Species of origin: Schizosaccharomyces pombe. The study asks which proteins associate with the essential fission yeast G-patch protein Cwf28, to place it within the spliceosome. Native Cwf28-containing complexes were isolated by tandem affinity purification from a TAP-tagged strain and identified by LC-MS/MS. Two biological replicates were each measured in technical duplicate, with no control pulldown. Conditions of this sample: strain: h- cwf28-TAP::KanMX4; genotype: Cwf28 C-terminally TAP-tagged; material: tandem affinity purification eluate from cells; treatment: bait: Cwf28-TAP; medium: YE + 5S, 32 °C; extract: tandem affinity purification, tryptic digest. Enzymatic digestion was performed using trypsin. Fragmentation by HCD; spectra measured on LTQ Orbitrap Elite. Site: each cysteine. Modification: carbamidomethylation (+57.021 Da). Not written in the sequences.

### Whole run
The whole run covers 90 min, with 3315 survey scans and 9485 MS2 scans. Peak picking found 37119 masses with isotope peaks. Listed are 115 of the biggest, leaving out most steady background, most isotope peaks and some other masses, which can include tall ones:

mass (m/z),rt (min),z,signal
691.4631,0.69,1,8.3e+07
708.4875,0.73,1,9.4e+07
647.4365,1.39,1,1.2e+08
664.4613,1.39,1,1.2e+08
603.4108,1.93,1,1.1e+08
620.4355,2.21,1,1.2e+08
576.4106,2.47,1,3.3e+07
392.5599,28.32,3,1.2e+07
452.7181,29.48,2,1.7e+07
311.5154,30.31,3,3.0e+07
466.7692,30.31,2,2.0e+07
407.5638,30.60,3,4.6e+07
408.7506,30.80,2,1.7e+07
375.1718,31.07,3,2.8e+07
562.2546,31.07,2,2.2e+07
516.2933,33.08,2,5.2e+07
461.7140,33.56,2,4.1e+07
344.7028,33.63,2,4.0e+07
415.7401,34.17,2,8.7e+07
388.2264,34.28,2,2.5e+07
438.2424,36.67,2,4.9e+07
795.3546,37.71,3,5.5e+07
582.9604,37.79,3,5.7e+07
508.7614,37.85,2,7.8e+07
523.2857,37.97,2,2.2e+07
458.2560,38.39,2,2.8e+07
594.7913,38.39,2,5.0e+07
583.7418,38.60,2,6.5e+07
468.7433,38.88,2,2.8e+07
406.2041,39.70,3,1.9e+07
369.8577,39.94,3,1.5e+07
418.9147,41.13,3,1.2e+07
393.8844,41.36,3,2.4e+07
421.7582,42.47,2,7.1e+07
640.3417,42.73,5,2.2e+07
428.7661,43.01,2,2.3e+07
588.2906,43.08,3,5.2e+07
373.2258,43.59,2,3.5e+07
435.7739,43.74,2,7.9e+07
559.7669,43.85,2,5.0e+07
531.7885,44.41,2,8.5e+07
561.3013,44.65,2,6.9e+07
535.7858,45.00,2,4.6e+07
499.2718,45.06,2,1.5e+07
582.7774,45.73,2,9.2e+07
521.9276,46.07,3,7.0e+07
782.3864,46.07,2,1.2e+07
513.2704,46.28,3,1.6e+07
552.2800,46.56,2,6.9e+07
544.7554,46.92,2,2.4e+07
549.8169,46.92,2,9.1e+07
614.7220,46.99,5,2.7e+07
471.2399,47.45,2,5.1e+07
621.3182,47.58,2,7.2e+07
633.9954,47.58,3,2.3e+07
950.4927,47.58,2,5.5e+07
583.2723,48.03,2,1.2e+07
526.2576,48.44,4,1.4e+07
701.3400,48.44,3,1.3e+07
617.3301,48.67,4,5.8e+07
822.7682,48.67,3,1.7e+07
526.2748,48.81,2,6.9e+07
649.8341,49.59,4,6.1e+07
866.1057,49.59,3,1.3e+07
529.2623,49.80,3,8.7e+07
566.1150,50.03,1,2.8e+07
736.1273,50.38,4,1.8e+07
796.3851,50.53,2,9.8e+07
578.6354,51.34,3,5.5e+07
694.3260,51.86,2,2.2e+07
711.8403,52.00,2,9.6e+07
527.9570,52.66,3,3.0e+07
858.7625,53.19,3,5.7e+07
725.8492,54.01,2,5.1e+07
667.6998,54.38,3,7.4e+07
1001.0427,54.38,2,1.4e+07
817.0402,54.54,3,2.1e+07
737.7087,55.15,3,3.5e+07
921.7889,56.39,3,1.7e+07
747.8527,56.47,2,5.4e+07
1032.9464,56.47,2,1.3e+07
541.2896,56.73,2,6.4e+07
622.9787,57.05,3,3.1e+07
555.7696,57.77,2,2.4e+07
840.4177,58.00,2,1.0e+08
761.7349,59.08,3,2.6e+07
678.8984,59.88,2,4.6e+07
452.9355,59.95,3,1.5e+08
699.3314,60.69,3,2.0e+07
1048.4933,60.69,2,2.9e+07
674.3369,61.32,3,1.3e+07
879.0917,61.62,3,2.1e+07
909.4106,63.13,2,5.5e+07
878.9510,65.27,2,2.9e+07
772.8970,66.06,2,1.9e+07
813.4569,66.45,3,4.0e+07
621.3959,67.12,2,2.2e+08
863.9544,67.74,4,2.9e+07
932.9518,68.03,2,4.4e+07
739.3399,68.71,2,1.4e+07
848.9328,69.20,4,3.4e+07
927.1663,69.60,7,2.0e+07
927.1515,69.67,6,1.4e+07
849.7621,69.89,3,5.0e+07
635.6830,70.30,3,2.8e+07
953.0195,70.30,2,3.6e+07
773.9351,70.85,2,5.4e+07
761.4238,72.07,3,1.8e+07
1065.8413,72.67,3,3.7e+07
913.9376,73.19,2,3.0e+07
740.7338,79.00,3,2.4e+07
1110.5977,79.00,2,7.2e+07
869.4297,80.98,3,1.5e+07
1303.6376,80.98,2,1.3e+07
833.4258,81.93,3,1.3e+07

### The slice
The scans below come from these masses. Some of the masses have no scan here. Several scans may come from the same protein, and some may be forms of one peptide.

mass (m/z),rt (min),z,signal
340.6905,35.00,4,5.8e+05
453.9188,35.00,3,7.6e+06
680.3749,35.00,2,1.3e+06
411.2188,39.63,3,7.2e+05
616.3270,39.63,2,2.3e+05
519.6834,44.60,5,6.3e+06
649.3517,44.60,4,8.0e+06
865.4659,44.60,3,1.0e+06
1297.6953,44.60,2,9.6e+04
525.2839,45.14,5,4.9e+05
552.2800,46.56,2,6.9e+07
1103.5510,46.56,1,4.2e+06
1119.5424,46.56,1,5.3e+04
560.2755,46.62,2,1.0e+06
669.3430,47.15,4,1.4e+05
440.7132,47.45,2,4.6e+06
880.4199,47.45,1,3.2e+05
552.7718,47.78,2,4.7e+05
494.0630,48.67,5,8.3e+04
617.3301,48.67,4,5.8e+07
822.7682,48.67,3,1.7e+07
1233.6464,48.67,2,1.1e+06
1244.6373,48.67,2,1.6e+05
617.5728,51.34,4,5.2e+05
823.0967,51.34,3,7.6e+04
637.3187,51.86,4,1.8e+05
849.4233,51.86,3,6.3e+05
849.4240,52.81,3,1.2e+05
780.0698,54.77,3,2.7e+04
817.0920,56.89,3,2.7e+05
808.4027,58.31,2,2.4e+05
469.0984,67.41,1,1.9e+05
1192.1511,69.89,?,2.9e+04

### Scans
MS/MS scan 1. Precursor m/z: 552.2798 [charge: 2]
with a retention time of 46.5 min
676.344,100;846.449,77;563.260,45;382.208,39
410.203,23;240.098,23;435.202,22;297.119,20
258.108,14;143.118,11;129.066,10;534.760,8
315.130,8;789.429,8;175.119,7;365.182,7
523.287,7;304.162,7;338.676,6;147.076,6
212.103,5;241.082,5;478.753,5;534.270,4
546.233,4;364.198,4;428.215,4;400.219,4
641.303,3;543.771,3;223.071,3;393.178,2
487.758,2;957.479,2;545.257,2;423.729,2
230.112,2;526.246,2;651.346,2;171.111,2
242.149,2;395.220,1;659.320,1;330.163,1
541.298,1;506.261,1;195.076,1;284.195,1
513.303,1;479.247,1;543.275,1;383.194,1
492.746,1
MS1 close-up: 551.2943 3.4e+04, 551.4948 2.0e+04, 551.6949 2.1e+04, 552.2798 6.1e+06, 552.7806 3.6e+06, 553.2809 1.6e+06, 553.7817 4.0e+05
Peak assignments: 175.119 y1 | 304.162 y2 | 435.202 y3 | 563.260 y4 | 676.344 y5 | 338.676 y5++ | 789.429 y6 | 395.220 y6++ | 846.449 y7 | 423.729 y7++ | 487.758 y8++ | 258.108 b2 | 315.130 b3 | 428.215 b4 | 541.298 b5 | 546.233 y4-NH3 | 659.320 y5-NH3 | 330.163 y5-NH3++ | 957.479 y8-NH3 | 478.753 y8-H2O++ | 479.247 y8-NH3++ | 240.098 b2-H2O | 241.082 b2-NH3 | 297.119 b3-H2O | 410.203 b4-H2O | 523.287 b5-H2O | 651.346 b6-H2O | 230.112 a2 | 400.219 a4 | 513.303 a5 | 543.275 precursor-H2O++ | 543.771 precursor-NH3++ | 143.118 internal GI-CO | 171.111 internal GI | 242.149 internal LQ | 284.195 internal GIL
Plausible peptides: {"EQGILQMER": "firm"}
From: Pre-mRNA-splicing factor ATP-dependent RNA helicase-like protein cdc28 (cdc28, Q10752)

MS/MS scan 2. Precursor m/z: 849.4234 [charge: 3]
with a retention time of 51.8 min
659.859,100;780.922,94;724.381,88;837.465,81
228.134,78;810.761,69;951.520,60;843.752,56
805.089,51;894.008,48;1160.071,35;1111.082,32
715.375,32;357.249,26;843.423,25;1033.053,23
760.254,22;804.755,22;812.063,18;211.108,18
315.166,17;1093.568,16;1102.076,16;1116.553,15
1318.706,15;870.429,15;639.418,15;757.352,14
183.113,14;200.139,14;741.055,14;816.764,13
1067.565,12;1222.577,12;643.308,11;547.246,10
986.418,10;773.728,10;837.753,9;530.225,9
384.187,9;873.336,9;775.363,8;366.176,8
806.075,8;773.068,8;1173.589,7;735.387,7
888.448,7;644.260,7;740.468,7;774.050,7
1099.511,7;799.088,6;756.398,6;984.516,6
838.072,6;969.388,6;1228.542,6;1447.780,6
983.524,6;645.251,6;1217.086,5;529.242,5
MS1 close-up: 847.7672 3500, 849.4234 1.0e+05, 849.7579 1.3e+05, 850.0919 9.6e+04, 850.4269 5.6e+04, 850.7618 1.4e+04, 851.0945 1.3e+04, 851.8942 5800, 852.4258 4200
Peak assignments: 357.249 y3 | 639.418 y6 | 740.468 y7 | 1318.706 y12 | 659.859 y12++ | 724.381 y13++ | 780.922 y14++ | 837.465 y15++ | 894.008 y16++ | 951.520 y17++ | 1033.053 y18++ | 1116.553 y19++ | 1160.071 y20++ | 1217.086 y21++ | 228.134 b2 | 315.166 b3 | 760.254 b6 | 873.336 b7 | 986.418 b8 | 1099.511 b9 | 1228.542 b10 | 715.375 y13-H2O++ | 1067.565 y19-H3PO4++ | 1111.082 y20-H3PO4++ | 211.108 b2-NH3 | 384.187 b4-H3PO4 | 547.246 b5-H3PO4 | 775.363 b7-H3PO4 | 888.448 b8-H3PO4 | 969.388 b8-NH3 | 200.139 a2 | 816.764 precursor-H3PO4+++ | 843.423 precursor-H2O+++ | 843.752 precursor-NH3+++
Plausible peptides: {"LNSS[Phospho]YDLLIEPQSHETPGKPLK": "firm"}
From: Pre-mRNA-splicing factor ATP-dependent RNA helicase-like protein cdc28 (cdc28, Q10752)

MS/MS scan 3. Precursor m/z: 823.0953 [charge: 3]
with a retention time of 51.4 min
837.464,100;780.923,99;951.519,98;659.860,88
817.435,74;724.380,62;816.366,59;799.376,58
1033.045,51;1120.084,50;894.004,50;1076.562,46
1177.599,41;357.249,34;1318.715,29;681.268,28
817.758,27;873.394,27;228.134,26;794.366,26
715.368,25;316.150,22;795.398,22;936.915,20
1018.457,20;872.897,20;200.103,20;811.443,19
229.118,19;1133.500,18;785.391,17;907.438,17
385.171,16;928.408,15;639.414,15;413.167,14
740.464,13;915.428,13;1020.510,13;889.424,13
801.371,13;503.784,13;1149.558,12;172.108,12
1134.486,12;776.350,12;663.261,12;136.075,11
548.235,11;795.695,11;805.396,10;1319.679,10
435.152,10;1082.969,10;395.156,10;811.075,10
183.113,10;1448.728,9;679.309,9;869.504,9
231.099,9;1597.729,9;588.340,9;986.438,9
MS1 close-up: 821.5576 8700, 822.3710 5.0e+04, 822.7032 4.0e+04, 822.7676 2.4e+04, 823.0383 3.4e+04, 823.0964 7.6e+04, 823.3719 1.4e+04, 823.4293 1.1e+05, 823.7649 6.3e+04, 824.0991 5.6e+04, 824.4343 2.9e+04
Relative to scan 2, the neutral mass is about 78.98 Da lighter. Shared peaks include that scan's y12, y12++, y13++, y14++, y15++, y16++, y17++ and y18++. Shifted by that mass: that scan's b6 to 681.268, b7 to 794.366, b8 to 907.438, b9 to 1020.510, b10 to 1149.558.
Peak assignments: 357.249 y3 | 639.414 y6 | 740.464 y7 | 869.504 y8 | 503.784 y9++ | 1318.715 y12 | 659.860 y12++ | 724.380 y13++ | 780.923 y14++ | 837.464 y15++ | 894.004 y16++ | 951.519 y17++ | 1033.045 y18++ | 1076.562 y19++ | 1120.084 y20++ | 1177.599 y21++ | 229.118 b2 | 316.150 b3 | 681.268 b6 | 794.366 b7 | 907.438 b8 | 1020.510 b9 | 1149.558 b10 | 715.368 y13-H2O++ | 385.171 b4-H2O | 548.235 b5-H2O | 663.261 b6-H2O | 776.350 b7-H2O | 889.424 b8-H2O | 231.099 internal ET | 136.075 imm Y
Plausible peptides: {"LN[Deamidated]SSYDLLIEPQSHETPGKPLK": "firm"}
From: Pre-mRNA-splicing factor ATP-dependent RNA helicase-like protein cdc28 (cdc28, Q10752)

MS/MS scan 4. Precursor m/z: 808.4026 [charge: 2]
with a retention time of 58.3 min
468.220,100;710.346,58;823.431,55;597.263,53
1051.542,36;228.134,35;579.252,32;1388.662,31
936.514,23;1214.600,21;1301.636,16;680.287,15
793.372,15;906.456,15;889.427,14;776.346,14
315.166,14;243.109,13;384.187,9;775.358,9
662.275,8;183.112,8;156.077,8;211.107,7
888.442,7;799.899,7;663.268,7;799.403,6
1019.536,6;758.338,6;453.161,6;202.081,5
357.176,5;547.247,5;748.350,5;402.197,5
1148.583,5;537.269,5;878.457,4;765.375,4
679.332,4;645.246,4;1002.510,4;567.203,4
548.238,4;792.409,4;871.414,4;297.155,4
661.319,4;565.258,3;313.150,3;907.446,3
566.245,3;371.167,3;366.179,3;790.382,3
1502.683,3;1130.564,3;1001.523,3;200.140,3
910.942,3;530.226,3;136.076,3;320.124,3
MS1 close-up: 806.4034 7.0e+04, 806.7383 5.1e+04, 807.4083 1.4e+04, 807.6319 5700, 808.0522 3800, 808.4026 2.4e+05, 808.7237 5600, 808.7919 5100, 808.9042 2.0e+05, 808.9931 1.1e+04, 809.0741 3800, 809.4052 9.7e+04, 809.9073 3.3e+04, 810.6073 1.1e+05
Peak assignments: 156.077 y1 | 243.109 y2 | 371.167 y3 | 468.220 y4 | 597.263 y5 | 710.346 y6 | 823.431 y7 | 936.514 y8 | 1051.542 y9 | 1214.600 y10 | 1301.636 y11 | 1388.662 y12 | 228.134 b2 | 315.166 b3 | 402.197 b4 | 565.258 b5 | 680.287 b6 | 793.372 b7 | 906.456 b8 | 1019.536 b9 | 1148.583 b10 | 579.252 y5-H2O | 211.107 b2-NH3 | 297.155 b3-H2O | 384.187 b4-H2O | 547.247 b5-H2O | 548.238 b5-NH3 | 662.275 b6-H2O | 663.268 b6-NH3 | 775.358 b7-H2O | 776.346 b7-NH3 | 888.442 b8-H2O | 889.427 b8-NH3 | 1001.523 b9-H2O | 1002.510 b9-NH3 | 1130.564 b10-H2O | 200.140 a2 | 537.269 a5 | 765.375 a7 | 878.457 a8 | 799.403 precursor-H2O++ | 202.081 internal NS | 313.150 internal PQS | 453.161 internal SSYD | 136.076 imm Y | 799.899 precursor-H2O++ isotope
Plausible peptides: {"LNSSYDLLIEPQSH": "firm"}
From: Pre-mRNA-splicing factor ATP-dependent RNA helicase-like protein cdc28 (cdc28, Q10752)

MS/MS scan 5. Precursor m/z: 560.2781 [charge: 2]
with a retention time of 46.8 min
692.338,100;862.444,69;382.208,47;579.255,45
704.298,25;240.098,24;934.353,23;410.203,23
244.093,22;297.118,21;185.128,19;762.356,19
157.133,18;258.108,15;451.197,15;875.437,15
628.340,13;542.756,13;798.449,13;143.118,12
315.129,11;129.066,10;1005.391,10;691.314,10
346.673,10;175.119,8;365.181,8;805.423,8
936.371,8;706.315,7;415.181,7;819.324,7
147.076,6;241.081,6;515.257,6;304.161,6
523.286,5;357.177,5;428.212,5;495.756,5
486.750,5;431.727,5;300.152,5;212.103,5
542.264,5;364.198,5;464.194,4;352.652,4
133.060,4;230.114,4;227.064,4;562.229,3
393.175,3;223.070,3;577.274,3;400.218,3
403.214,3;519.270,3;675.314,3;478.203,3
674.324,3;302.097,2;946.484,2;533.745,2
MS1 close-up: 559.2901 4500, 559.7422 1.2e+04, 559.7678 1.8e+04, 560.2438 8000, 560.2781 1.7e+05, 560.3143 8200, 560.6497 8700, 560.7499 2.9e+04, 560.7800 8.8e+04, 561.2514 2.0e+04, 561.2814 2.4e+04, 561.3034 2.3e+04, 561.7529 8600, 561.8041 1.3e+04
Against scan 1, the neutral mass is about 16.00 Da heavier. Shared peaks include that scan's b2, b3, b4, y1 and y2. Shifted by that mass, divided by the ion's charge: scan 1's y3 to 451.197, y4 to 579.255, y5 to 692.338, y5++ to 346.673, y6 to 805.423.
Peak assignments: 175.119 y1 | 304.161 y2 | 451.197 y3 | 579.255 y4 | 692.338 y5 | 346.673 y5++ | 805.423 y6 | 403.214 y6++ | 862.444 y7 | 431.727 y7++ | 495.756 y8++ | 258.108 b2 | 315.129 b3 | 428.212 b4 | 515.257 y4-CH4SO | 562.229 y4-NH3 | 628.340 y5-CH4SO | 674.324 y5-H2O | 675.314 y5-NH3 | 798.449 y7-CH4SO | 486.750 y8-H2O++ | 240.098 b2-H2O | 241.081 b2-NH3 | 297.118 b3-H2O | 410.203 b4-H2O | 523.286 b5-H2O | 230.114 a2 | 400.218 a4
Plausible peptides: {"EQGILQM[Oxidation]ER": "firm"}
From: Pre-mRNA-splicing factor ATP-dependent RNA helicase-like protein cdc28 (cdc28, Q10752)

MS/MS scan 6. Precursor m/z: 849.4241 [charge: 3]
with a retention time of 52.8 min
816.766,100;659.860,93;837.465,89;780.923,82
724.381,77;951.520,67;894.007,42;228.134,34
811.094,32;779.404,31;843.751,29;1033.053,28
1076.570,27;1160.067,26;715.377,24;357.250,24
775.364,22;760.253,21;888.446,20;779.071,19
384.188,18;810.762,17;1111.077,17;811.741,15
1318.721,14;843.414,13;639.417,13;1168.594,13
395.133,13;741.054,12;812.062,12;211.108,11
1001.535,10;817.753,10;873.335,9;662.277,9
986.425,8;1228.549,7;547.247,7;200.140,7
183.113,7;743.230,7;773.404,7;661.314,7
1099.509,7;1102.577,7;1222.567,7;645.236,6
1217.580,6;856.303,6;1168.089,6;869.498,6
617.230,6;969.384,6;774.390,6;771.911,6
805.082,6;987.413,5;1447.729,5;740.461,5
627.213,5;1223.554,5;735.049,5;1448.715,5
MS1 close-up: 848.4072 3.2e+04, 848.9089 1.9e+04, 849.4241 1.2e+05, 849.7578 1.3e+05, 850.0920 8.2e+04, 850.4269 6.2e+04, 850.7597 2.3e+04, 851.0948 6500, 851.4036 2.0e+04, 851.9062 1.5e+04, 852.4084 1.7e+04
The same precursor as scan 2. A modification may sit on another residue here, which would move the fragments between the two sites. The peaks in common include that scan's y12++, y13++, y14++, y15++, y16++, y17++, y18++ and y20++.
Peak assignments: 357.250 y3 | 639.417 y6 | 740.461 y7 | 1318.721 y12 | 659.860 y12++ | 724.381 y13++ | 780.923 y14++ | 837.465 y15++ | 894.007 y16++ | 951.520 y17++ | 1033.053 y18++ | 1076.570 y19++ | 1160.067 y20++ | 228.134 b2 | 395.133 b3 | 760.253 b6 | 873.335 b7 | 986.425 b8 | 1099.509 b9 | 1228.549 b10 | 715.377 y13-H2O++ | 771.911 y14-H2O++ | 1111.077 y20-H3PO4++ | 211.108 b2-NH3 | 384.188 b4-H3PO4 | 547.247 b5-H3PO4 | 627.213 b5-H2O | 662.277 b6-H3PO4 | 743.230 b6-NH3 | 775.364 b7-H3PO4 | 888.446 b8-H3PO4 | 1001.535 b9-H3PO4 | 200.140 a2 | 816.766 precursor-H3PO4+++ | 843.414 precursor-H2O+++ | 843.751 precursor-NH3+++
Plausible peptides: {"LNS[Phospho]SYDLLIEPQSHETPGKPLK": "good"}
From: Pre-mRNA-splicing factor ATP-dependent RNA helicase-like protein cdc28 (cdc28, Q10752)

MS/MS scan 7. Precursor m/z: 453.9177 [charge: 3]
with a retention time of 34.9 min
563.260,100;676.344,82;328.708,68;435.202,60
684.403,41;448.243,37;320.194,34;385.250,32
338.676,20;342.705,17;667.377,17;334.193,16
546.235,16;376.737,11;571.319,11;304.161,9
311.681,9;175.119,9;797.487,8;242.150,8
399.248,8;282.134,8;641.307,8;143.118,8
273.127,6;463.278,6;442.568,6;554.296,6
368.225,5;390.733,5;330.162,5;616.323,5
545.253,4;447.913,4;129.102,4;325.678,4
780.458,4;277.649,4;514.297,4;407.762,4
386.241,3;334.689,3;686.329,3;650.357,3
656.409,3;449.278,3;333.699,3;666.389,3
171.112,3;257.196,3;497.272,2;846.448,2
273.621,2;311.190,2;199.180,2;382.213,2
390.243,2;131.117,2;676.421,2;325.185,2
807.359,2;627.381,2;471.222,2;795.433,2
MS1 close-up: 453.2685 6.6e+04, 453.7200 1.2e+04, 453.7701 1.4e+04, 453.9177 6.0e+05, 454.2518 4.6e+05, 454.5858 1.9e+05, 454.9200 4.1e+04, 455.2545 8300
Relative to scan 1, this peptide measures about 256.19 Da heavier. Recurring here: scan 1's y1, y2, y3, y4, y5, y5++ and y7. Moved by the same mass: that scan's b2 to 514.297 (b4 here), b3 to 571.319 (b5 here), b4 to 684.403 (b6 here), b5 to 797.487 (b7 here).
Peak assignments: 175.119 y1 | 304.161 y2 | 435.202 y3 | 563.260 y4 | 282.134 y4++ | 676.344 y5 | 338.676 y5++ | 846.448 y7 | 616.323 y10++ | 257.196 b2 | 129.102 b2++ | 386.241 b3 | 514.297 b4 | 571.319 b5 | 684.403 b6 | 342.705 b6++ | 797.487 b7 | 399.248 b7++ | 463.278 b8++ | 545.253 y4-H2O | 546.235 y4-NH3 | 273.127 y4-H2O++ | 273.621 y4-NH3++ | 330.162 y5-NH3++ | 368.225 b3-H2O | 497.272 b4-NH3 | 554.296 b5-NH3 | 277.649 b5-NH3++ | 666.389 b6-H2O | 667.377 b6-NH3 | 333.699 b6-H2O++ | 334.193 b6-NH3++ | 780.458 b7-NH3 | 390.243 b7-H2O++ | 390.733 b7-NH3++ | 656.409 a6 | 447.913 precursor-H2O+++ | 448.243 precursor-NH3+++ | 143.118 internal GI-CO | 171.112 internal GI | 242.150 internal LQ
Plausible peptides: {"KKEQGILQMER": "firm"}
From: Pre-mRNA-splicing factor ATP-dependent RNA helicase-like protein cdc28 (cdc28, Q10752)

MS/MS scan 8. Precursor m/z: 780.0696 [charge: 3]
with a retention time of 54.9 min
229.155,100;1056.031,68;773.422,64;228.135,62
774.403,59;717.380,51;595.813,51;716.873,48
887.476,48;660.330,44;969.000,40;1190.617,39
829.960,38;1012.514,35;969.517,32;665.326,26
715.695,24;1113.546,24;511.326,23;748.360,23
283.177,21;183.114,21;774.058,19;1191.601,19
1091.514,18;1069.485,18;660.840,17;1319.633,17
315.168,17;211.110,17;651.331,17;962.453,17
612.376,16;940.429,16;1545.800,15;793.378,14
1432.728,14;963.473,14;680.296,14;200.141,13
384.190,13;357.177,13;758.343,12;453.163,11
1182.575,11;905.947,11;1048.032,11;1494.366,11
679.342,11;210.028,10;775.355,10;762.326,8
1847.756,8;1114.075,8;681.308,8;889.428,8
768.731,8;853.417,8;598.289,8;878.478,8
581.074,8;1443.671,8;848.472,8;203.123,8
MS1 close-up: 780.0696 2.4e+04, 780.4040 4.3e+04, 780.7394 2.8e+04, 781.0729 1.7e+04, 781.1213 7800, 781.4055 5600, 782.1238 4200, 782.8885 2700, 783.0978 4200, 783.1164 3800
Compared with scan 4, the neutral mass is about 722.40 Da heavier. Recurring here: that scan's b2, b3, b6 and b7. Shifted by that mass: that scan's y1 to 878.478 (y8 here), y4 to 1190.617 (y11 here), y5 to 1319.633 (y12 here), y6 to 1432.728 (y13 here), y7 to 1545.800 (y14 here).
Peak assignments: 229.155 y2 | 511.326 y5 | 612.376 y6 | 878.478 y8 | 1190.617 y11 | 595.813 y11++ | 1319.633 y12 | 660.330 y12++ | 1432.728 y13 | 716.873 y13++ | 1545.800 y14 | 773.422 y14++ | 829.960 y15++ | 887.476 y16++ | 969.000 y17++ | 1012.514 y18++ | 1056.031 y19++ | 228.135 b2 | 315.168 b3 | 680.296 b6 | 793.378 b7 | 651.331 y12-H2O++ | 211.110 b2-NH3 | 384.190 b4-H2O | 775.355 b7-H2O | 889.428 b8-NH3 | 200.141 a2 | 774.058 precursor-H2O+++ | 774.403 precursor-NH3+++ | 283.177 internal PGK | 453.163 internal SSYD | 717.380 y13++ isotope
Plausible peptides: {"LNSSYDLLIEPQSHETPGKPL": "firm"}
From: Pre-mRNA-splicing factor ATP-dependent RNA helicase-like protein cdc28 (cdc28, Q10752)

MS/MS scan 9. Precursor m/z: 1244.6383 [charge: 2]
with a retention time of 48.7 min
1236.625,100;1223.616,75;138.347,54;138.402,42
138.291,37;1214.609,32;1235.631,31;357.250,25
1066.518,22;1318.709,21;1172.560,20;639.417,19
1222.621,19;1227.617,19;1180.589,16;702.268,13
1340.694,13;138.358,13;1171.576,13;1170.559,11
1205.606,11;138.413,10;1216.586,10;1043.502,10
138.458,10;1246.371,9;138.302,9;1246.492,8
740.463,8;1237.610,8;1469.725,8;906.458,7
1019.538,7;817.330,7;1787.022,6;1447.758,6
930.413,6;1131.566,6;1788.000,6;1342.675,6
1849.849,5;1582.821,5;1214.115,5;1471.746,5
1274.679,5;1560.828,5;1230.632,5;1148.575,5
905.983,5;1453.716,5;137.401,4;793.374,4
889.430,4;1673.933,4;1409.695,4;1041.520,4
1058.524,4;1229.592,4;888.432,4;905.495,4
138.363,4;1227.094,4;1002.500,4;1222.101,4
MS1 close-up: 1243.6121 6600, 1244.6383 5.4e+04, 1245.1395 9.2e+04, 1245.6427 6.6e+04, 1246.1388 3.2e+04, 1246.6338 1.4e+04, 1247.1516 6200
Peak assignments: 357.250 y3 | 639.417 y6 | 740.463 y7 | 1318.709 y12 | 1469.725 y13 | 1582.821 y14 | 793.374 b7 | 906.458 b8 | 1019.538 b9 | 1170.559 b10 | 1849.849 b16 | 1066.518 b19++ | 1171.576 b21++ | 888.432 b8-H2O | 889.430 b8-NH3 | 1002.500 b9-NH3 | 1235.631 precursor-H2O++
Plausible peptides: {"LNSSYDLLIEPQSHETPGKPLK and a sodium ion in place of a proton (+21.982 Da), position not fixed by the fragments": "tentative"}
From: Pre-mRNA-splicing factor ATP-dependent RNA helicase-like protein cdc28 (cdc28, Q10752), if the peptide is right

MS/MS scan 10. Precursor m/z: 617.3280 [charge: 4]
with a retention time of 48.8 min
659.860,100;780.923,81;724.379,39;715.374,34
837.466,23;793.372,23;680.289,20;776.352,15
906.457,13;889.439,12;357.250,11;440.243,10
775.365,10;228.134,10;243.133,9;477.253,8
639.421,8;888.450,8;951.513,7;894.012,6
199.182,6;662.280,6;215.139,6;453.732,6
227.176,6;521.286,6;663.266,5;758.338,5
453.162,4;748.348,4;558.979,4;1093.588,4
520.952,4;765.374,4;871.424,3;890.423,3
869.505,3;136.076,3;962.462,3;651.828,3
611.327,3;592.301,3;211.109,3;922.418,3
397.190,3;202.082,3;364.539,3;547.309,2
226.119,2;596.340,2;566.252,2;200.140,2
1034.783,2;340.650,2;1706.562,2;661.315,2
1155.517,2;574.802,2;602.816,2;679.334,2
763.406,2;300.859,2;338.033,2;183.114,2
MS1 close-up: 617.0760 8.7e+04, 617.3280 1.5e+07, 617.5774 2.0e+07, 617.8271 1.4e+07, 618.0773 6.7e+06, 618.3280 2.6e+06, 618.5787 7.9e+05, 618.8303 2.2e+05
Compared with scan 3, the neutral mass is about 0.98 Da lighter. Shared peaks include scan 3's y6, y8, y12++, y13++, y14++, y15++, y16++ and y17++. Shifted by that mass: scan 3's b2 to 228.134, b6 to 680.289, b7 to 793.372, b8 to 906.457.
Peak assignments: 357.250 y3 | 639.421 y6 | 869.505 y8 | 547.309 y10++ | 611.327 y11++ | 659.860 y12++ | 440.243 y12+++ | 724.379 y13++ | 780.923 y14++ | 520.952 y14+++ | 837.466 y15++ | 894.012 y16++ | 596.340 y16+++ | 951.513 y17++ | 228.134 b2 | 680.289 b6 | 793.372 b7 | 906.457 b8 | 602.816 y11-NH3++ | 715.374 y13-H2O++ | 211.109 b2-NH3 | 662.280 b6-H2O | 663.266 b6-NH3 | 775.365 b7-H2O | 776.352 b7-NH3 | 888.450 b8-H2O | 889.439 b8-NH3 | 200.140 a2 | 765.374 a7 | 199.182 internal LL-CO | 202.082 internal NS | 215.139 internal IE-CO | 226.119 internal PQ | 227.176 internal LL | 243.133 internal IE | 453.162 internal SSYD | 136.076 imm Y | 521.286 y14+++ isotope
Plausible peptides: {"LNSSYDLLIEPQSHETPGKPLK": "firm"}
From: Pre-mRNA-splicing factor ATP-dependent RNA helicase-like protein cdc28 (cdc28, Q10752)

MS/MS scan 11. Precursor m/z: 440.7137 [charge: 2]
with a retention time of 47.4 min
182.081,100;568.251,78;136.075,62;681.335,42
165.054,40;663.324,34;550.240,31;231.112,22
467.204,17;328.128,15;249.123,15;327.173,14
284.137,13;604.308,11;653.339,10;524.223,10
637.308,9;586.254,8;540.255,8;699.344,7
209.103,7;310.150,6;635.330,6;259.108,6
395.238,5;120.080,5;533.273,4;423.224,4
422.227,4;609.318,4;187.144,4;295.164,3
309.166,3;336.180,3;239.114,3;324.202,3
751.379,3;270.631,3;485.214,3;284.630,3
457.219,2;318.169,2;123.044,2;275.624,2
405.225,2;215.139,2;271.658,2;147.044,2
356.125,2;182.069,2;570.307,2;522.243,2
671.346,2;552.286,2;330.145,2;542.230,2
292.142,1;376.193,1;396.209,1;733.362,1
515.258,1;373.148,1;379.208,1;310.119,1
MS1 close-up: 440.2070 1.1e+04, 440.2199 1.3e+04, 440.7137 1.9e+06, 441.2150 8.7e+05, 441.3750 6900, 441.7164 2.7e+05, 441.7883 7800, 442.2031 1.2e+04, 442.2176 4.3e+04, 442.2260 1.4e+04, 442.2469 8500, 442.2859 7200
Peak assignments: 182.081 y1 | 295.164 y2 | 396.209 y3 | 533.273 y4 | 604.308 y5 | 751.379 y6 | 376.193 y6++ | 485.214 b4 | 586.254 b5 | 699.344 b6 | 515.258 y4-H2O | 733.362 y6-H2O | 259.108 b2-H2O | 330.145 b3-H2O | 467.204 b4-H2O | 568.251 b5-H2O | 284.630 b5-H2O++ | 681.335 b6-H2O | 249.123 a2 | 457.219 a4 | 671.346 a6 | 187.144 internal TL-CO | 209.103 internal AH | 215.139 internal TL | 239.114 internal HT | 292.142 internal AHT-H2O | 310.150 internal AHT | 120.080 imm F | 136.075 imm Y
Plausible peptides: {"EFAHTLY": "firm"}
From: Pre-mRNA-splicing factor ATP-dependent RNA helicase-like protein cdc28 (cdc28, Q10752)

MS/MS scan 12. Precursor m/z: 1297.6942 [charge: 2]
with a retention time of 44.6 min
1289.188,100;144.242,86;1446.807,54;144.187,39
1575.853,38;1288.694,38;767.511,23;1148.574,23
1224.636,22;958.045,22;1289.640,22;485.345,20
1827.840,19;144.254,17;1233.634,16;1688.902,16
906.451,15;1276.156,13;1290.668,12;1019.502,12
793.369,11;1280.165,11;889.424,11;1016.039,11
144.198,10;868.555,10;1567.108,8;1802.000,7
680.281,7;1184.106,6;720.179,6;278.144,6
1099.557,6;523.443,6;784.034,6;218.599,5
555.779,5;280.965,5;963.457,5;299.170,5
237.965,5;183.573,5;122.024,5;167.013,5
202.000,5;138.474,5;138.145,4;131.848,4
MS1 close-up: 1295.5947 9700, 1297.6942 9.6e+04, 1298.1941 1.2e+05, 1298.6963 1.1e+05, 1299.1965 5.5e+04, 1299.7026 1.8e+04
Relative to scan 10, this peptide measures about 128.09 Da heavier. The peaks in common include that scan's b6, b7 and b8. Shifted by that mass, divided by the ion's charge: scan 10's y3 to 485.345 (y4 here), y6 to 767.511 (y7 here), y16++ to 958.045 (y17++ here).
Peak assignments: 485.345 y4 | 767.511 y7 | 868.555 y8 | 1446.807 y13 | 1575.853 y14 | 1688.902 y15 | 1802.000 y16 | 958.045 y17++ | 1184.106 y21++ | 680.281 b6 | 793.369 b7 | 906.451 b8 | 1148.574 b10 | 1827.840 b16 | 1224.636 b22++ | 889.424 b8-NH3 | 1288.694 precursor-H2O++ | 1289.188 precursor-NH3++
Plausible peptides: {"LNSSYDLLIEPQSHETPGKPLKK": "good"}
From: Pre-mRNA-splicing factor ATP-dependent RNA helicase-like protein cdc28 (cdc28, Q10752)

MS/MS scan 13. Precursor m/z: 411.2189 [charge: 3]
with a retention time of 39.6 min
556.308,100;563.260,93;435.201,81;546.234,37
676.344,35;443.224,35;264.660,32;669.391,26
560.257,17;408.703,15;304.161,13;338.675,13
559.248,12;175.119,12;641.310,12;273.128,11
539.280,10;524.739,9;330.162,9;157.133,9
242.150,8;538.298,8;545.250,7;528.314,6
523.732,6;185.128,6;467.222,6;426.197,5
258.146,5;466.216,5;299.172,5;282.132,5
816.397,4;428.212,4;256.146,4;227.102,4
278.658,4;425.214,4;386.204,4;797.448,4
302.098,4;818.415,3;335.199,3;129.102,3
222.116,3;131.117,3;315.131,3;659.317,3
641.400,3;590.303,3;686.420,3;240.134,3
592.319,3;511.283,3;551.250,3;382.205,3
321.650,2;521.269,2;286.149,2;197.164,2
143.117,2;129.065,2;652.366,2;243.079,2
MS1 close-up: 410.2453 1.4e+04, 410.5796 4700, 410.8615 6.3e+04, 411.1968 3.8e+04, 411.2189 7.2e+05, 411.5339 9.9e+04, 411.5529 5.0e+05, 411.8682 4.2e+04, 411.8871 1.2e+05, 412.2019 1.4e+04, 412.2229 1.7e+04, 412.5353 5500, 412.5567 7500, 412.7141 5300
Relative to scan 1, this peptide measures about 128.09 Da heavier. The peaks in common include scan 1's y1, y2, y3, y4, y5 and y5++. Shifted by that mass: that scan's b2 to 386.204 (b3 here), b3 to 443.224 (b4 here), b4 to 556.308 (b5 here), b5 to 669.391 (b6 here).
Peak assignments: 175.119 y1 | 304.161 y2 | 435.201 y3 | 563.260 y4 | 282.132 y4++ | 676.344 y5 | 338.675 y5++ | 258.146 b2 | 386.204 b3 | 443.224 b4 | 222.116 b4++ | 556.308 b5 | 278.658 b5++ | 669.391 b6 | 335.199 b6++ | 797.448 b7 | 286.149 y2-H2O | 545.250 y4-H2O | 546.234 y4-NH3 | 273.128 y4-H2O++ | 659.317 y5-NH3 | 330.162 y5-NH3++ | 240.134 b2-H2O | 425.214 b4-H2O | 426.197 b4-NH3 | 538.298 b5-H2O | 539.280 b5-NH3 | 652.366 b6-NH3 | 528.314 a5 | 641.400 a6 | 242.150 internal LQ | 299.172 internal QGI | 315.131 internal EQG | 428.212 internal EQGI
Plausible peptides: {"KEQGILQMER": "firm"}
From: Pre-mRNA-splicing factor ATP-dependent RNA helicase-like protein cdc28 (cdc28, Q10752)

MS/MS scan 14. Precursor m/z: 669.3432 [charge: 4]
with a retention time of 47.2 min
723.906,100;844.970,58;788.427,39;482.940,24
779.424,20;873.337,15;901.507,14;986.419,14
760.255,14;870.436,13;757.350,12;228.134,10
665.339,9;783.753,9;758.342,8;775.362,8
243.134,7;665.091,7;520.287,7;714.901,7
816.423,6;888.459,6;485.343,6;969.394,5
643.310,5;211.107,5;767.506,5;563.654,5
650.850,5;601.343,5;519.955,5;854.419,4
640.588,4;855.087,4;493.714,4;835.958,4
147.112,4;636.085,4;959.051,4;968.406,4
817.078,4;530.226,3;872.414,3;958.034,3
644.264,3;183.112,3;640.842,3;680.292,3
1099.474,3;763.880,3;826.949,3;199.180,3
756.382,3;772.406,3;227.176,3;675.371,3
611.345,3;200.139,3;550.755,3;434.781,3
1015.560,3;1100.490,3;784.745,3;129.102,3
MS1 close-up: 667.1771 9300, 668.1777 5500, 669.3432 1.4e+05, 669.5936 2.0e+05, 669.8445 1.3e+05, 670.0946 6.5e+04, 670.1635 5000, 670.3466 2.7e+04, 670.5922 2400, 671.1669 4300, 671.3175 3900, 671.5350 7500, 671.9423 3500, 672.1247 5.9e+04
Peak assignments: 147.112 y1 | 485.343 y4 | 767.506 y7 | 434.781 y8++ | 611.345 y11++ | 675.371 y12++ | 723.906 y13++ | 482.940 y13+++ | 788.427 y14++ | 844.970 y15++ | 563.654 y15+++ | 901.507 y16++ | 601.343 y16+++ | 1015.560 y18++ | 816.423 y21+++ | 854.419 y22+++ | 228.134 b2 | 760.255 b6 | 873.337 b7 | 986.419 b8 | 129.102 y1-H2O | 714.901 y13-H2O++ | 779.424 y14-H2O++ | 835.958 y15-H2O++ | 211.107 b2-NH3 | 775.362 b7-H3PO4 | 888.459 b8-H3PO4 | 968.406 b8-H2O | 969.394 b8-NH3 | 200.139 a2 | 665.091 precursor-NH3++++ | 199.180 internal LL-CO | 227.176 internal LL | 243.134 internal IE | 665.339 precursor-NH3++++ isotope
Plausible peptides: {"LNS[Phospho]SYDLLIEPQSHETPGKPLKK": "speculative", "LNSSY[Phospho]DLLIEPQSHETPGKPLKK": "speculative", "LNSS[Phospho]YDLLIEPQSHETPGKPLKK": "speculative"}
The fragments leave the site open.
From: Pre-mRNA-splicing factor ATP-dependent RNA helicase-like protein cdc28 (cdc28, Q10752)

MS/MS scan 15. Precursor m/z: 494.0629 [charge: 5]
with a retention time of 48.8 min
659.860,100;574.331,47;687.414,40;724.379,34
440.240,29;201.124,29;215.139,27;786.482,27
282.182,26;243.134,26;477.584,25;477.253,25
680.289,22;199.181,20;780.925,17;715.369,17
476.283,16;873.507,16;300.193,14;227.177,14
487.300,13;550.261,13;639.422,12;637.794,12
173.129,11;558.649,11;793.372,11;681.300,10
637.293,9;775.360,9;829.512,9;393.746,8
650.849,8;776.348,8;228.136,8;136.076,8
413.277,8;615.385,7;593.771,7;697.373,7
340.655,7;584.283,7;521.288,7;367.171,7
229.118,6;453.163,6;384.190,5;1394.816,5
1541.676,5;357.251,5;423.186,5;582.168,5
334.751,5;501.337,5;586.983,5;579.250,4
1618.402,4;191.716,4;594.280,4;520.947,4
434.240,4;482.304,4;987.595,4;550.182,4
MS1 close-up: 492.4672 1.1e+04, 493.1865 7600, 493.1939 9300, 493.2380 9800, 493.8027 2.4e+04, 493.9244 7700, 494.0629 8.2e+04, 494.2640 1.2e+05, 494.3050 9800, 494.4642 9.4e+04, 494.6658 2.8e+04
Same neutral mass as scan 10, at another charge and at about the same time. The peaks in common include scan 10's b7, y3, y6, y12++, y12+++, y13++, y14++ and y14+++.
Peak assignments: 357.251 y3 | 639.422 y6 | 659.860 y12++ | 440.240 y12+++ | 724.379 y13++ | 780.925 y14++ | 520.947 y14+++ | 558.649 y15+++ | 228.136 b2 | 680.289 b6 | 793.372 b7 | 650.849 y12-H2O++ | 715.369 y13-H2O++ | 384.190 b4-H2O | 775.360 b7-H2O | 776.348 b7-NH3 | 453.163 internal SSYD | 579.250 internal PQSHE | 136.076 imm Y
Plausible peptides: {"LNSSYDLLIEPQSHETPGKPLK": "good"}
From: Pre-mRNA-splicing factor ATP-dependent RNA helicase-like protein cdc28 (cdc28, Q10752)
Probably co-isolated: ISVISGVGVR [z=2] - 201.124 b2 | 300.193 b3 | 413.277 b4 | 487.300 y5 | 574.331 y6 | 687.414 y7 | 786.482 y8

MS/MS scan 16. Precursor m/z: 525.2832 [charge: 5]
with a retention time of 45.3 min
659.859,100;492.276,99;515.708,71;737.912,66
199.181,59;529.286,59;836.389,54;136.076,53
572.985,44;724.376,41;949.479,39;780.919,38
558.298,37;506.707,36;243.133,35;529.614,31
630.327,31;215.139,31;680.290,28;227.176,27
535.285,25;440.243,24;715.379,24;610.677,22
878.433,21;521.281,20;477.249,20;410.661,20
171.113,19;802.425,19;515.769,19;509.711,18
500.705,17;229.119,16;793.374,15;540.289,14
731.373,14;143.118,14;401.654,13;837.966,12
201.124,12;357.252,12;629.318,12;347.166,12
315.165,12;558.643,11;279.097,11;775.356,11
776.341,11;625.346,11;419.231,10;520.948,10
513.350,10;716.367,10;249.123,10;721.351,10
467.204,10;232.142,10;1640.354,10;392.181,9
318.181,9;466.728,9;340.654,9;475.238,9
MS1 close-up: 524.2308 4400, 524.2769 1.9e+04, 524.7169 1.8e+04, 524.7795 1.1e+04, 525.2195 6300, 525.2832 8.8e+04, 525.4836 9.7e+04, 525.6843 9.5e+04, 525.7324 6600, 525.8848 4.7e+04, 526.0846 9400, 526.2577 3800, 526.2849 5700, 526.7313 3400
Against scan 10, the neutral mass is about 156.10 Da heavier. The peaks in common include that scan's y3, y12++, y12+++, y13++, y14++ and y14+++. Moved by the same mass: that scan's b6 to 836.389 (b7 here), b7 to 949.479 (b8 here).
Peak assignments: 357.252 y3 | 659.859 y12++ | 440.243 y12+++ | 724.376 y13++ | 780.919 y14++ | 520.948 y14+++ | 558.643 y15+++ | 558.298 b5 | 721.351 b6 | 836.389 b7 | 949.479 b8 | 475.238 b8++ | 715.379 y13-H2O++ | 540.289 b5-H2O | 466.728 b8-NH3++ | 315.165 internal LNS | 392.181 internal YDL | 136.076 imm Y
Plausible peptides: {"RLNSSYDLLIEPQSHETPGKPLK": "good"}
From: Pre-mRNA-splicing factor ATP-dependent RNA helicase-like protein cdc28 (cdc28, Q10752)

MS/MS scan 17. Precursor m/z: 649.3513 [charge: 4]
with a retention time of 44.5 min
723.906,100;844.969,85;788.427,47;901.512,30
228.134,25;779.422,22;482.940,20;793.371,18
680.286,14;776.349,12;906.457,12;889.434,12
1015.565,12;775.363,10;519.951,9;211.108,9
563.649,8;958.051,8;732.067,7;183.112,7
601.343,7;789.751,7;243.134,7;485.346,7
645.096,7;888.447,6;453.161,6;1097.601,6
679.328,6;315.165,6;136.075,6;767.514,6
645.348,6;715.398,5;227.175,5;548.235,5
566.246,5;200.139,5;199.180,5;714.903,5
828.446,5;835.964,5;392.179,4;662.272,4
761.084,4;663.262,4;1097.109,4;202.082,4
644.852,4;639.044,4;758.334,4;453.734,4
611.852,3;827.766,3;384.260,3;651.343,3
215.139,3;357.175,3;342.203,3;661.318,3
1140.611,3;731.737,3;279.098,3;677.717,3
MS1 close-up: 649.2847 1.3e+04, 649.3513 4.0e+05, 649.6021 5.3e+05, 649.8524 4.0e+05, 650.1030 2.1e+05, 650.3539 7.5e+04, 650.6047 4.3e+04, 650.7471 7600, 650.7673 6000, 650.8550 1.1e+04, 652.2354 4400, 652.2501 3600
Same neutral mass as scan 12, at another charge and at about the same time. Recurring here: that scan's b6, b7, b8, y4, y7 and y17++.
Peak assignments: 485.346 y4 | 767.514 y7 | 384.260 y7++ | 723.906 y13++ | 482.940 y13+++ | 788.427 y14++ | 844.969 y15++ | 563.649 y15+++ | 901.512 y16++ | 601.343 y16+++ | 958.051 y17++ | 639.044 y17+++ | 1015.565 y18++ | 1097.109 y19++ | 731.737 y19+++ | 1140.611 y20++ | 789.751 y21+++ | 827.766 y22+++ | 228.134 b2 | 315.165 b3 | 680.286 b6 | 793.371 b7 | 906.457 b8 | 714.903 y13-H2O++ | 715.398 y13-NH3++ | 779.422 y14-H2O++ | 835.964 y15-H2O++ | 211.108 b2-NH3 | 548.235 b5-NH3 | 662.272 b6-H2O | 663.262 b6-NH3 | 775.363 b7-H2O | 776.349 b7-NH3 | 888.447 b8-H2O | 889.434 b8-NH3 | 200.139 a2 | 644.852 precursor-H2O++++ | 645.096 precursor-NH3++++ | 199.180 internal LL-CO | 202.082 internal NS | 215.139 internal IE-CO | 227.175 internal LL | 243.134 internal IE | 279.098 internal YD | 342.203 internal DLL | 392.179 internal YDL | 453.161 internal SSYD | 136.075 imm Y | 645.348 precursor-NH3++++ isotope | 732.067 y19+++ isotope | 1097.601 y19++ isotope
Plausible peptides: {"LNSSYDLLIEPQSHETPGKPLKK": "firm"}
From: Pre-mRNA-splicing factor ATP-dependent RNA helicase-like protein cdc28 (cdc28, Q10752)

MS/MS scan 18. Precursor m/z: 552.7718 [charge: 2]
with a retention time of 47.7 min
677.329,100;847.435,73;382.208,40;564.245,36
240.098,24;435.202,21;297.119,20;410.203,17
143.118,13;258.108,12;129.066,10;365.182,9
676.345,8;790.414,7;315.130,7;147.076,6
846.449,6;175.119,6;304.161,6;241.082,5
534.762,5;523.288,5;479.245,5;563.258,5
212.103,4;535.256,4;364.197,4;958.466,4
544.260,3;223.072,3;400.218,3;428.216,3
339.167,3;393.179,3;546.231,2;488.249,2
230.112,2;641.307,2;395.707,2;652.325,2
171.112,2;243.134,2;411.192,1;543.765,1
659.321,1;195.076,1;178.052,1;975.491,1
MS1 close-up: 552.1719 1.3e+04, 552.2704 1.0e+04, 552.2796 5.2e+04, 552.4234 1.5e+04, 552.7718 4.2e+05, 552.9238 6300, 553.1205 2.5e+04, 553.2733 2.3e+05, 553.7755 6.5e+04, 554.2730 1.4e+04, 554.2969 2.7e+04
Against scan 1, this peptide measures about 0.98 Da heavier. The peaks in common include scan 1's b2, b3, b4, y1, y2 and y3. Moved by the same mass, divided by the ion's charge: scan 1's y4 to 564.245, y5 to 677.329, y5++ to 339.167, y6 to 790.414, y6++ to 395.707.
Peak assignments: 175.119 y1 | 304.161 y2 | 435.202 y3 | 564.245 y4 | 677.329 y5 | 339.167 y5++ | 790.414 y6 | 395.707 y6++ | 847.435 y7 | 975.491 y8 | 488.249 y8++ | 258.108 b2 | 315.130 b3 | 428.216 b4 | 546.231 y4-H2O | 659.321 y5-H2O | 958.466 y8-NH3 | 479.245 y8-H2O++ | 240.098 b2-H2O | 241.082 b2-NH3 | 297.119 b3-H2O | 410.203 b4-H2O | 523.288 b5-H2O | 652.325 b6-H2O | 230.112 a2 | 400.218 a4 | 543.765 precursor-H2O++ | 544.260 precursor-NH3++ | 143.118 internal GI-CO | 171.112 internal GI | 243.134 internal LQ[Deamidated]
Plausible peptides: {"EQGILQ[Deamidated]MER": "firm"}
From: Pre-mRNA-splicing factor ATP-dependent RNA helicase-like protein cdc28 (cdc28, Q10752)

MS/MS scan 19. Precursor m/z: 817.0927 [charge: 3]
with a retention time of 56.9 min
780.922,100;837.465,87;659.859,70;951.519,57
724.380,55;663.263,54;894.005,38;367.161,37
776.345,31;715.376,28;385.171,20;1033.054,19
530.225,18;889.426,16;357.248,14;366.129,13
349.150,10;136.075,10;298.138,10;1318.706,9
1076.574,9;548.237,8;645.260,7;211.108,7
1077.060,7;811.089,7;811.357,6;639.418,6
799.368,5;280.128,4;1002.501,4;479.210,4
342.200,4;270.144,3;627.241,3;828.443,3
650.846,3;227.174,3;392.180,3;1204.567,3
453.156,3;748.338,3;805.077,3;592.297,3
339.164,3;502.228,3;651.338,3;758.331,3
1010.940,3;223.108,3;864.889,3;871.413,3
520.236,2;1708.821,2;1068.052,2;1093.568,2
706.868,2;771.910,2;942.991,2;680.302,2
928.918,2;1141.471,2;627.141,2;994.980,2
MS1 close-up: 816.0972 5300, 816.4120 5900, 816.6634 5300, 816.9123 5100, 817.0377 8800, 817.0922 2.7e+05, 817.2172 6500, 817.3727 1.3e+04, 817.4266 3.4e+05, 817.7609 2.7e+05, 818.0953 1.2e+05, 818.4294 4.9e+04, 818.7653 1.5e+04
Relative to scan 15, this peptide measures about 17.02 Da lighter. Recurring here: scan 15's y3, y6, y12++, y13++ and y14++. Moved by the same mass: that scan's b2 to 211.108, b6 to 663.263, b7 to 776.345.
Peak assignments: 357.248 y3 | 639.418 y6 | 1318.706 y12 | 659.859 y12++ | 724.380 y13++ | 780.922 y14++ | 837.465 y15++ | 894.005 y16++ | 951.519 y17++ | 1033.054 y18++ | 1076.574 y19++ | 211.108 b2 | 298.138 b3 | 385.171 b4 | 548.237 b5 | 663.263 b6 | 776.345 b7 | 889.426 b8 | 650.846 y12-H2O++ | 715.376 y13-H2O++ | 771.910 y14-H2O++ | 1068.052 y19-NH3++ | 280.128 b3-H2O | 367.161 b4-H2O | 530.225 b5-H2O | 758.331 b7-H2O | 871.413 b8-H2O | 270.144 a3 | 520.236 a5 | 811.089 precursor-H2O+++ | 227.174 internal LL | 342.200 internal DLL | 366.129 internal SYD | 392.180 internal YDL | 479.210 internal SYDL | 680.302 internal PQSHET | 136.075 imm Y
Plausible peptides: {"LN[Ammonia-loss]SSYDLLIEPQSHETPGKPLK": "fair"}
From: Pre-mRNA-splicing factor ATP-dependent RNA helicase-like protein cdc28 (cdc28, Q10752), if the peptide is right

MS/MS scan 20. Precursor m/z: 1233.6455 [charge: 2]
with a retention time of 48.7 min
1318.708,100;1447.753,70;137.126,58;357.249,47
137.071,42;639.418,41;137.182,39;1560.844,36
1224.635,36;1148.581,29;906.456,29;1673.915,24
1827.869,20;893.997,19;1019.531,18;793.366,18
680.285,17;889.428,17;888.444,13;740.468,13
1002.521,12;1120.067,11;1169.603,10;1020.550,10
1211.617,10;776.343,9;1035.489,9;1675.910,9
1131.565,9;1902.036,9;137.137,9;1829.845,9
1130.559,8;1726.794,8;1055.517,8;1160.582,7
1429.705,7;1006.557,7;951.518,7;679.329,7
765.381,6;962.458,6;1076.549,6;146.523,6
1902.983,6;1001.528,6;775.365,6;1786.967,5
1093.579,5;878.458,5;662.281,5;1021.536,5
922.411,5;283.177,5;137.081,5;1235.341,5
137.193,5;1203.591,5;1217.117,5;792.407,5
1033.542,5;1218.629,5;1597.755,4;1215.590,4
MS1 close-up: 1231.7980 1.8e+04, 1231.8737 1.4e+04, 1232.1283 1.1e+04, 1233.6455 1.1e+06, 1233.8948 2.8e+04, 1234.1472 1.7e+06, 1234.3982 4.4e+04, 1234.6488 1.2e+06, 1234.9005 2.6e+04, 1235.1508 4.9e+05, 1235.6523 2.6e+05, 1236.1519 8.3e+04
The same neutral mass as scan 15, in a different charge state and at about the same time. The peaks in common include scan 15's b6, b7, y3 and y6.
Peak assignments: 357.249 y3 | 639.418 y6 | 740.468 y7 | 1006.557 y9 | 1093.579 y10 | 1318.708 y12 | 1447.753 y13 | 1560.844 y14 | 1673.915 y15 | 893.997 y16++ | 1902.036 y17 | 951.518 y17++ | 1076.549 y19++ | 1120.067 y20++ | 680.285 b6 | 793.366 b7 | 906.456 b8 | 1019.531 b9 | 1148.581 b10 | 1597.755 b14 | 1726.794 b15 | 1827.869 b16 | 1055.517 b19++ | 1160.582 b21++ | 662.281 b6-H2O | 775.365 b7-H2O | 776.343 b7-NH3 | 888.444 b8-H2O | 889.428 b8-NH3 | 1001.528 b9-H2O | 1002.521 b9-NH3 | 1130.559 b10-H2O | 1131.565 b10-NH3 | 878.458 a8 | 1224.635 precursor-H2O++ | 283.177 internal PGK
Plausible peptides: {"LNSSYDLLIEPQSHETPGKPLK": "firm"}
From: Pre-mRNA-splicing factor ATP-dependent RNA helicase-like protein cdc28 (cdc28, Q10752)

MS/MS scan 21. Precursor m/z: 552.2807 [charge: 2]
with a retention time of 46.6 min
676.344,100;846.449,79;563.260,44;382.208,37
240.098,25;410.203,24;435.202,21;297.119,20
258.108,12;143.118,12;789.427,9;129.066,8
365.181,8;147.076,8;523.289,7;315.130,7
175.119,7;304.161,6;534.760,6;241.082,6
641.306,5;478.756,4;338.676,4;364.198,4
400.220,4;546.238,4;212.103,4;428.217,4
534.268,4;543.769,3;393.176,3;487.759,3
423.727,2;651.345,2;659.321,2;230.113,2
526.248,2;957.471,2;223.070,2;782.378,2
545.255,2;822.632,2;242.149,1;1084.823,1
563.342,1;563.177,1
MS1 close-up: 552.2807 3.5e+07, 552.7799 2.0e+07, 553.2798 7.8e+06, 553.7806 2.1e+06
Same precursor as scan 1 and at about the same time. Recurring here: that scan's y3, y4, y5, y5++, y6, y7, y7++ and y8++.
Peak assignments: 175.119 y1 | 304.161 y2 | 435.202 y3 | 563.260 y4 | 676.344 y5 | 338.676 y5++ | 789.427 y6 | 846.449 y7 | 423.727 y7++ | 487.759 y8++ | 258.108 b2 | 315.130 b3 | 428.217 b4 | 545.255 y4-H2O | 546.238 y4-NH3 | 659.321 y5-NH3 | 478.756 y8-H2O++ | 240.098 b2-H2O | 241.082 b2-NH3 | 297.119 b3-H2O | 410.203 b4-H2O | 523.289 b5-H2O | 651.345 b6-H2O | 230.113 a2 | 400.220 a4 | 543.769 precursor-NH3++ | 242.149 internal LQ
Plausible peptides: {"EQGILQMER": "firm"}
From: Pre-mRNA-splicing factor ATP-dependent RNA helicase-like protein cdc28 (cdc28, Q10752)

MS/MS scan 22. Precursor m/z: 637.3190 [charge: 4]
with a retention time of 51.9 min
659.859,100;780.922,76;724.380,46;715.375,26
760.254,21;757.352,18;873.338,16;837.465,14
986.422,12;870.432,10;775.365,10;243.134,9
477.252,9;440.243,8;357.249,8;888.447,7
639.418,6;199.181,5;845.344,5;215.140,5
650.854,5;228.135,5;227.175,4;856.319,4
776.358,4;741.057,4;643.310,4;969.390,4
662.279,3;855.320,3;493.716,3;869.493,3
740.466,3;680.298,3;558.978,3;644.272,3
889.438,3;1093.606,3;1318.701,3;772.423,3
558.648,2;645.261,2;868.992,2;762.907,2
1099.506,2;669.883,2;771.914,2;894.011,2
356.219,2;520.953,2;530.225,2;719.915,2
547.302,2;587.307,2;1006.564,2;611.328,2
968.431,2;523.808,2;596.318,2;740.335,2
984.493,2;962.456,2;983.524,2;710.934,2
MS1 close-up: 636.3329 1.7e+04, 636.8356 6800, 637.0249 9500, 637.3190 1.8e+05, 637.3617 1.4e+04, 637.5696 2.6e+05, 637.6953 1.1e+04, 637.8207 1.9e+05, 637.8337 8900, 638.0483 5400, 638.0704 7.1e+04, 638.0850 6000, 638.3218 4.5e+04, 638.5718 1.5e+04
The same neutral mass as scan 2, at another charge and at about the same time. The peaks in common include that scan's y6, y7, y12, y12++, y13++, y14++, y15++ and y16++.
Peak assignments: 357.249 y3 | 639.418 y6 | 740.466 y7 | 1006.564 y9 | 1093.606 y10 | 547.302 y10++ | 611.328 y11++ | 1318.701 y12 | 659.859 y12++ | 440.243 y12+++ | 724.380 y13++ | 780.922 y14++ | 520.953 y14+++ | 837.465 y15++ | 558.648 y15+++ | 894.011 y16++ | 228.135 b2 | 760.254 b6 | 873.338 b7 | 986.422 b8 | 1099.506 b9 | 650.854 y12-H2O++ | 715.375 y13-H2O++ | 771.914 y14-H2O++ | 662.279 b6-H3PO4 | 775.365 b7-H3PO4 | 855.320 b7-H2O | 856.319 b7-NH3 | 888.447 b8-H3PO4 | 969.390 b8-NH3 | 845.344 a7 | 199.181 internal LL-CO | 215.140 internal IE-CO | 227.175 internal LL | 243.134 internal IE | 356.219 internal LIE | 680.298 internal PQSHET | 558.978 y15+++ isotope | 772.423 y14-H2O++ isotope
Plausible peptides: {"LNSS[Phospho]YDLLIEPQSHETPGKPLK": "tentative", "LNS[Phospho]SYDLLIEPQSHETPGKPLK": "tentative"}
The fragments leave the site open.
From: Pre-mRNA-splicing factor ATP-dependent RNA helicase-like protein cdc28 (cdc28, Q10752)

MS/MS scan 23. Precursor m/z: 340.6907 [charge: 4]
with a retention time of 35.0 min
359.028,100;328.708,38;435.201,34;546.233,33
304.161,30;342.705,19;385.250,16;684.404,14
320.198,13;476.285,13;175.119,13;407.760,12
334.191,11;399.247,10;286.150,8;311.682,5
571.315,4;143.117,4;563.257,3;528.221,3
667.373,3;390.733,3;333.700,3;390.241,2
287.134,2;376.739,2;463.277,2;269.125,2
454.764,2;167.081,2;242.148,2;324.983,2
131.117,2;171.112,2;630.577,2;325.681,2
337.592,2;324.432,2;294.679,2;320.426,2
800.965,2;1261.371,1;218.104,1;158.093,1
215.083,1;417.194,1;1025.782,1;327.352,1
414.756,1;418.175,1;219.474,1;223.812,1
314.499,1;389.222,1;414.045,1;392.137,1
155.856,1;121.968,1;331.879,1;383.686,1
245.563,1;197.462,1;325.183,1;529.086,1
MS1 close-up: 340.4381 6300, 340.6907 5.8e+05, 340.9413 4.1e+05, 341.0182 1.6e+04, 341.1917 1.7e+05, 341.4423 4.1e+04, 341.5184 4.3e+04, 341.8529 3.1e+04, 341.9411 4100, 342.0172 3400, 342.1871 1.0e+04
Same neutral mass as scan 7, in a different charge state and at about the same time. The peaks in common include that scan's b6, b6++, b7++, b8++, y1, y2, y3 and y4.
Peak assignments: 175.119 y1 | 304.161 y2 | 435.201 y3 | 218.104 y3++ | 563.257 y4 | 571.315 b5 | 684.404 b6 | 342.705 b6++ | 399.247 b7++ | 463.277 b8++ | 158.093 y1-NH3 | 286.150 y2-H2O | 287.134 y2-NH3 | 417.194 y3-H2O | 418.175 y3-NH3 | 546.233 y4-NH3 | 667.373 b6-NH3 | 333.700 b6-H2O++ | 334.191 b6-NH3++ | 390.241 b7-H2O++ | 390.733 b7-NH3++ | 454.764 b8-NH3++ | 143.117 internal GI-CO | 171.112 internal GI | 242.148 internal LQ
Plausible peptides: {"KKEQGILQMER": "firm"}
From: Pre-mRNA-splicing factor ATP-dependent RNA helicase-like protein cdc28 (cdc28, Q10752)

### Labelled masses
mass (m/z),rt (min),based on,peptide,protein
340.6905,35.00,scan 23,KKEQGILQMER,cdc28
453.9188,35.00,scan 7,KKEQGILQMER,cdc28
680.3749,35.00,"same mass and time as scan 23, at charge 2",KKEQGILQMER,cdc28
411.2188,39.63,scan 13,KEQGILQMER,cdc28
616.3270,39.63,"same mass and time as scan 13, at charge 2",KEQGILQMER,cdc28
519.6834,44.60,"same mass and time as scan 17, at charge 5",LNSSYDLLIEPQSHETPGKPLKK,cdc28
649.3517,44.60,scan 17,LNSSYDLLIEPQSHETPGKPLKK,cdc28
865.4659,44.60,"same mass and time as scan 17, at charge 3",LNSSYDLLIEPQSHETPGKPLKK,cdc28
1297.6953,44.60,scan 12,LNSSYDLLIEPQSHETPGKPLKK,cdc28
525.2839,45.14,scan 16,RLNSSYDLLIEPQSHETPGKPLK,cdc28
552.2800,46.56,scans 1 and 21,EQGILQMER,cdc28
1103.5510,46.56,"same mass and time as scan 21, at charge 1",EQGILQMER,cdc28
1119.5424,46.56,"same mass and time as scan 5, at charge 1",EQGILQM[Oxidation]ER,cdc28
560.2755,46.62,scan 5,EQGILQM[Oxidation]ER,cdc28
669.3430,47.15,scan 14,LNS[Phospho]SYDLLIEPQSHETPGKPLKK (site uncertain),cdc28
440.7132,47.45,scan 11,EFAHTLY,cdc28
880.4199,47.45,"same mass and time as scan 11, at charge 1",EFAHTLY,cdc28
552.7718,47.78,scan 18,EQGILQ[Deamidated]MER,cdc28
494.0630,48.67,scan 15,LNSSYDLLIEPQSHETPGKPLK,cdc28
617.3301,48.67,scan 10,LNSSYDLLIEPQSHETPGKPLK,cdc28
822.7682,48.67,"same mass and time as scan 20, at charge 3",LNSSYDLLIEPQSHETPGKPLK,cdc28
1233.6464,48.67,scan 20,LNSSYDLLIEPQSHETPGKPLK,cdc28
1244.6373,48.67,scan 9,LNSSYDLLIEPQSHETPGKPLK with a sodium ion in place of a proton (+21.982 Da) (unlocalised) (only a guess),"cdc28, if the peptide is right"
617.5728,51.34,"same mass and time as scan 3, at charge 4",LN[Deamidated]SSYDLLIEPQSHETPGKPLK,cdc28
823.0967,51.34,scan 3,LN[Deamidated]SSYDLLIEPQSHETPGKPLK,cdc28
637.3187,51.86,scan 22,LNSS[Phospho]YDLLIEPQSHETPGKPLK (site uncertain),cdc28
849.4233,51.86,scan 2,LNSS[Phospho]YDLLIEPQSHETPGKPLK,cdc28
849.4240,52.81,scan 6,LNS[Phospho]SYDLLIEPQSHETPGKPLK,cdc28
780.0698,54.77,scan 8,LNSSYDLLIEPQSHETPGKPL,cdc28
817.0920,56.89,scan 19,LN[Ammonia-loss]SSYDLLIEPQSHETPGKPLK (uncertain),"cdc28, if the peptide is right"
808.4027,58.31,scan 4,LNSSYDLLIEPQSH,cdc28
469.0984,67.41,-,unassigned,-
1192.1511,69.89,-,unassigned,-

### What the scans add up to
- Scans 1, 2, 3, 4, 5, 6, 7, 8, 10, 11, 12, 13, 14, 15, 16, 17, 18, 20, 21, 22 and 23: 9 peptides of Pre-mRNA-splicing factor ATP-dependent RNA helicase-like protein cdc28 (cdc28, Q10752). These scans cover residues 57-63 and 82-115 of its 1055 residues. Scans 9 and 19 may belong here too.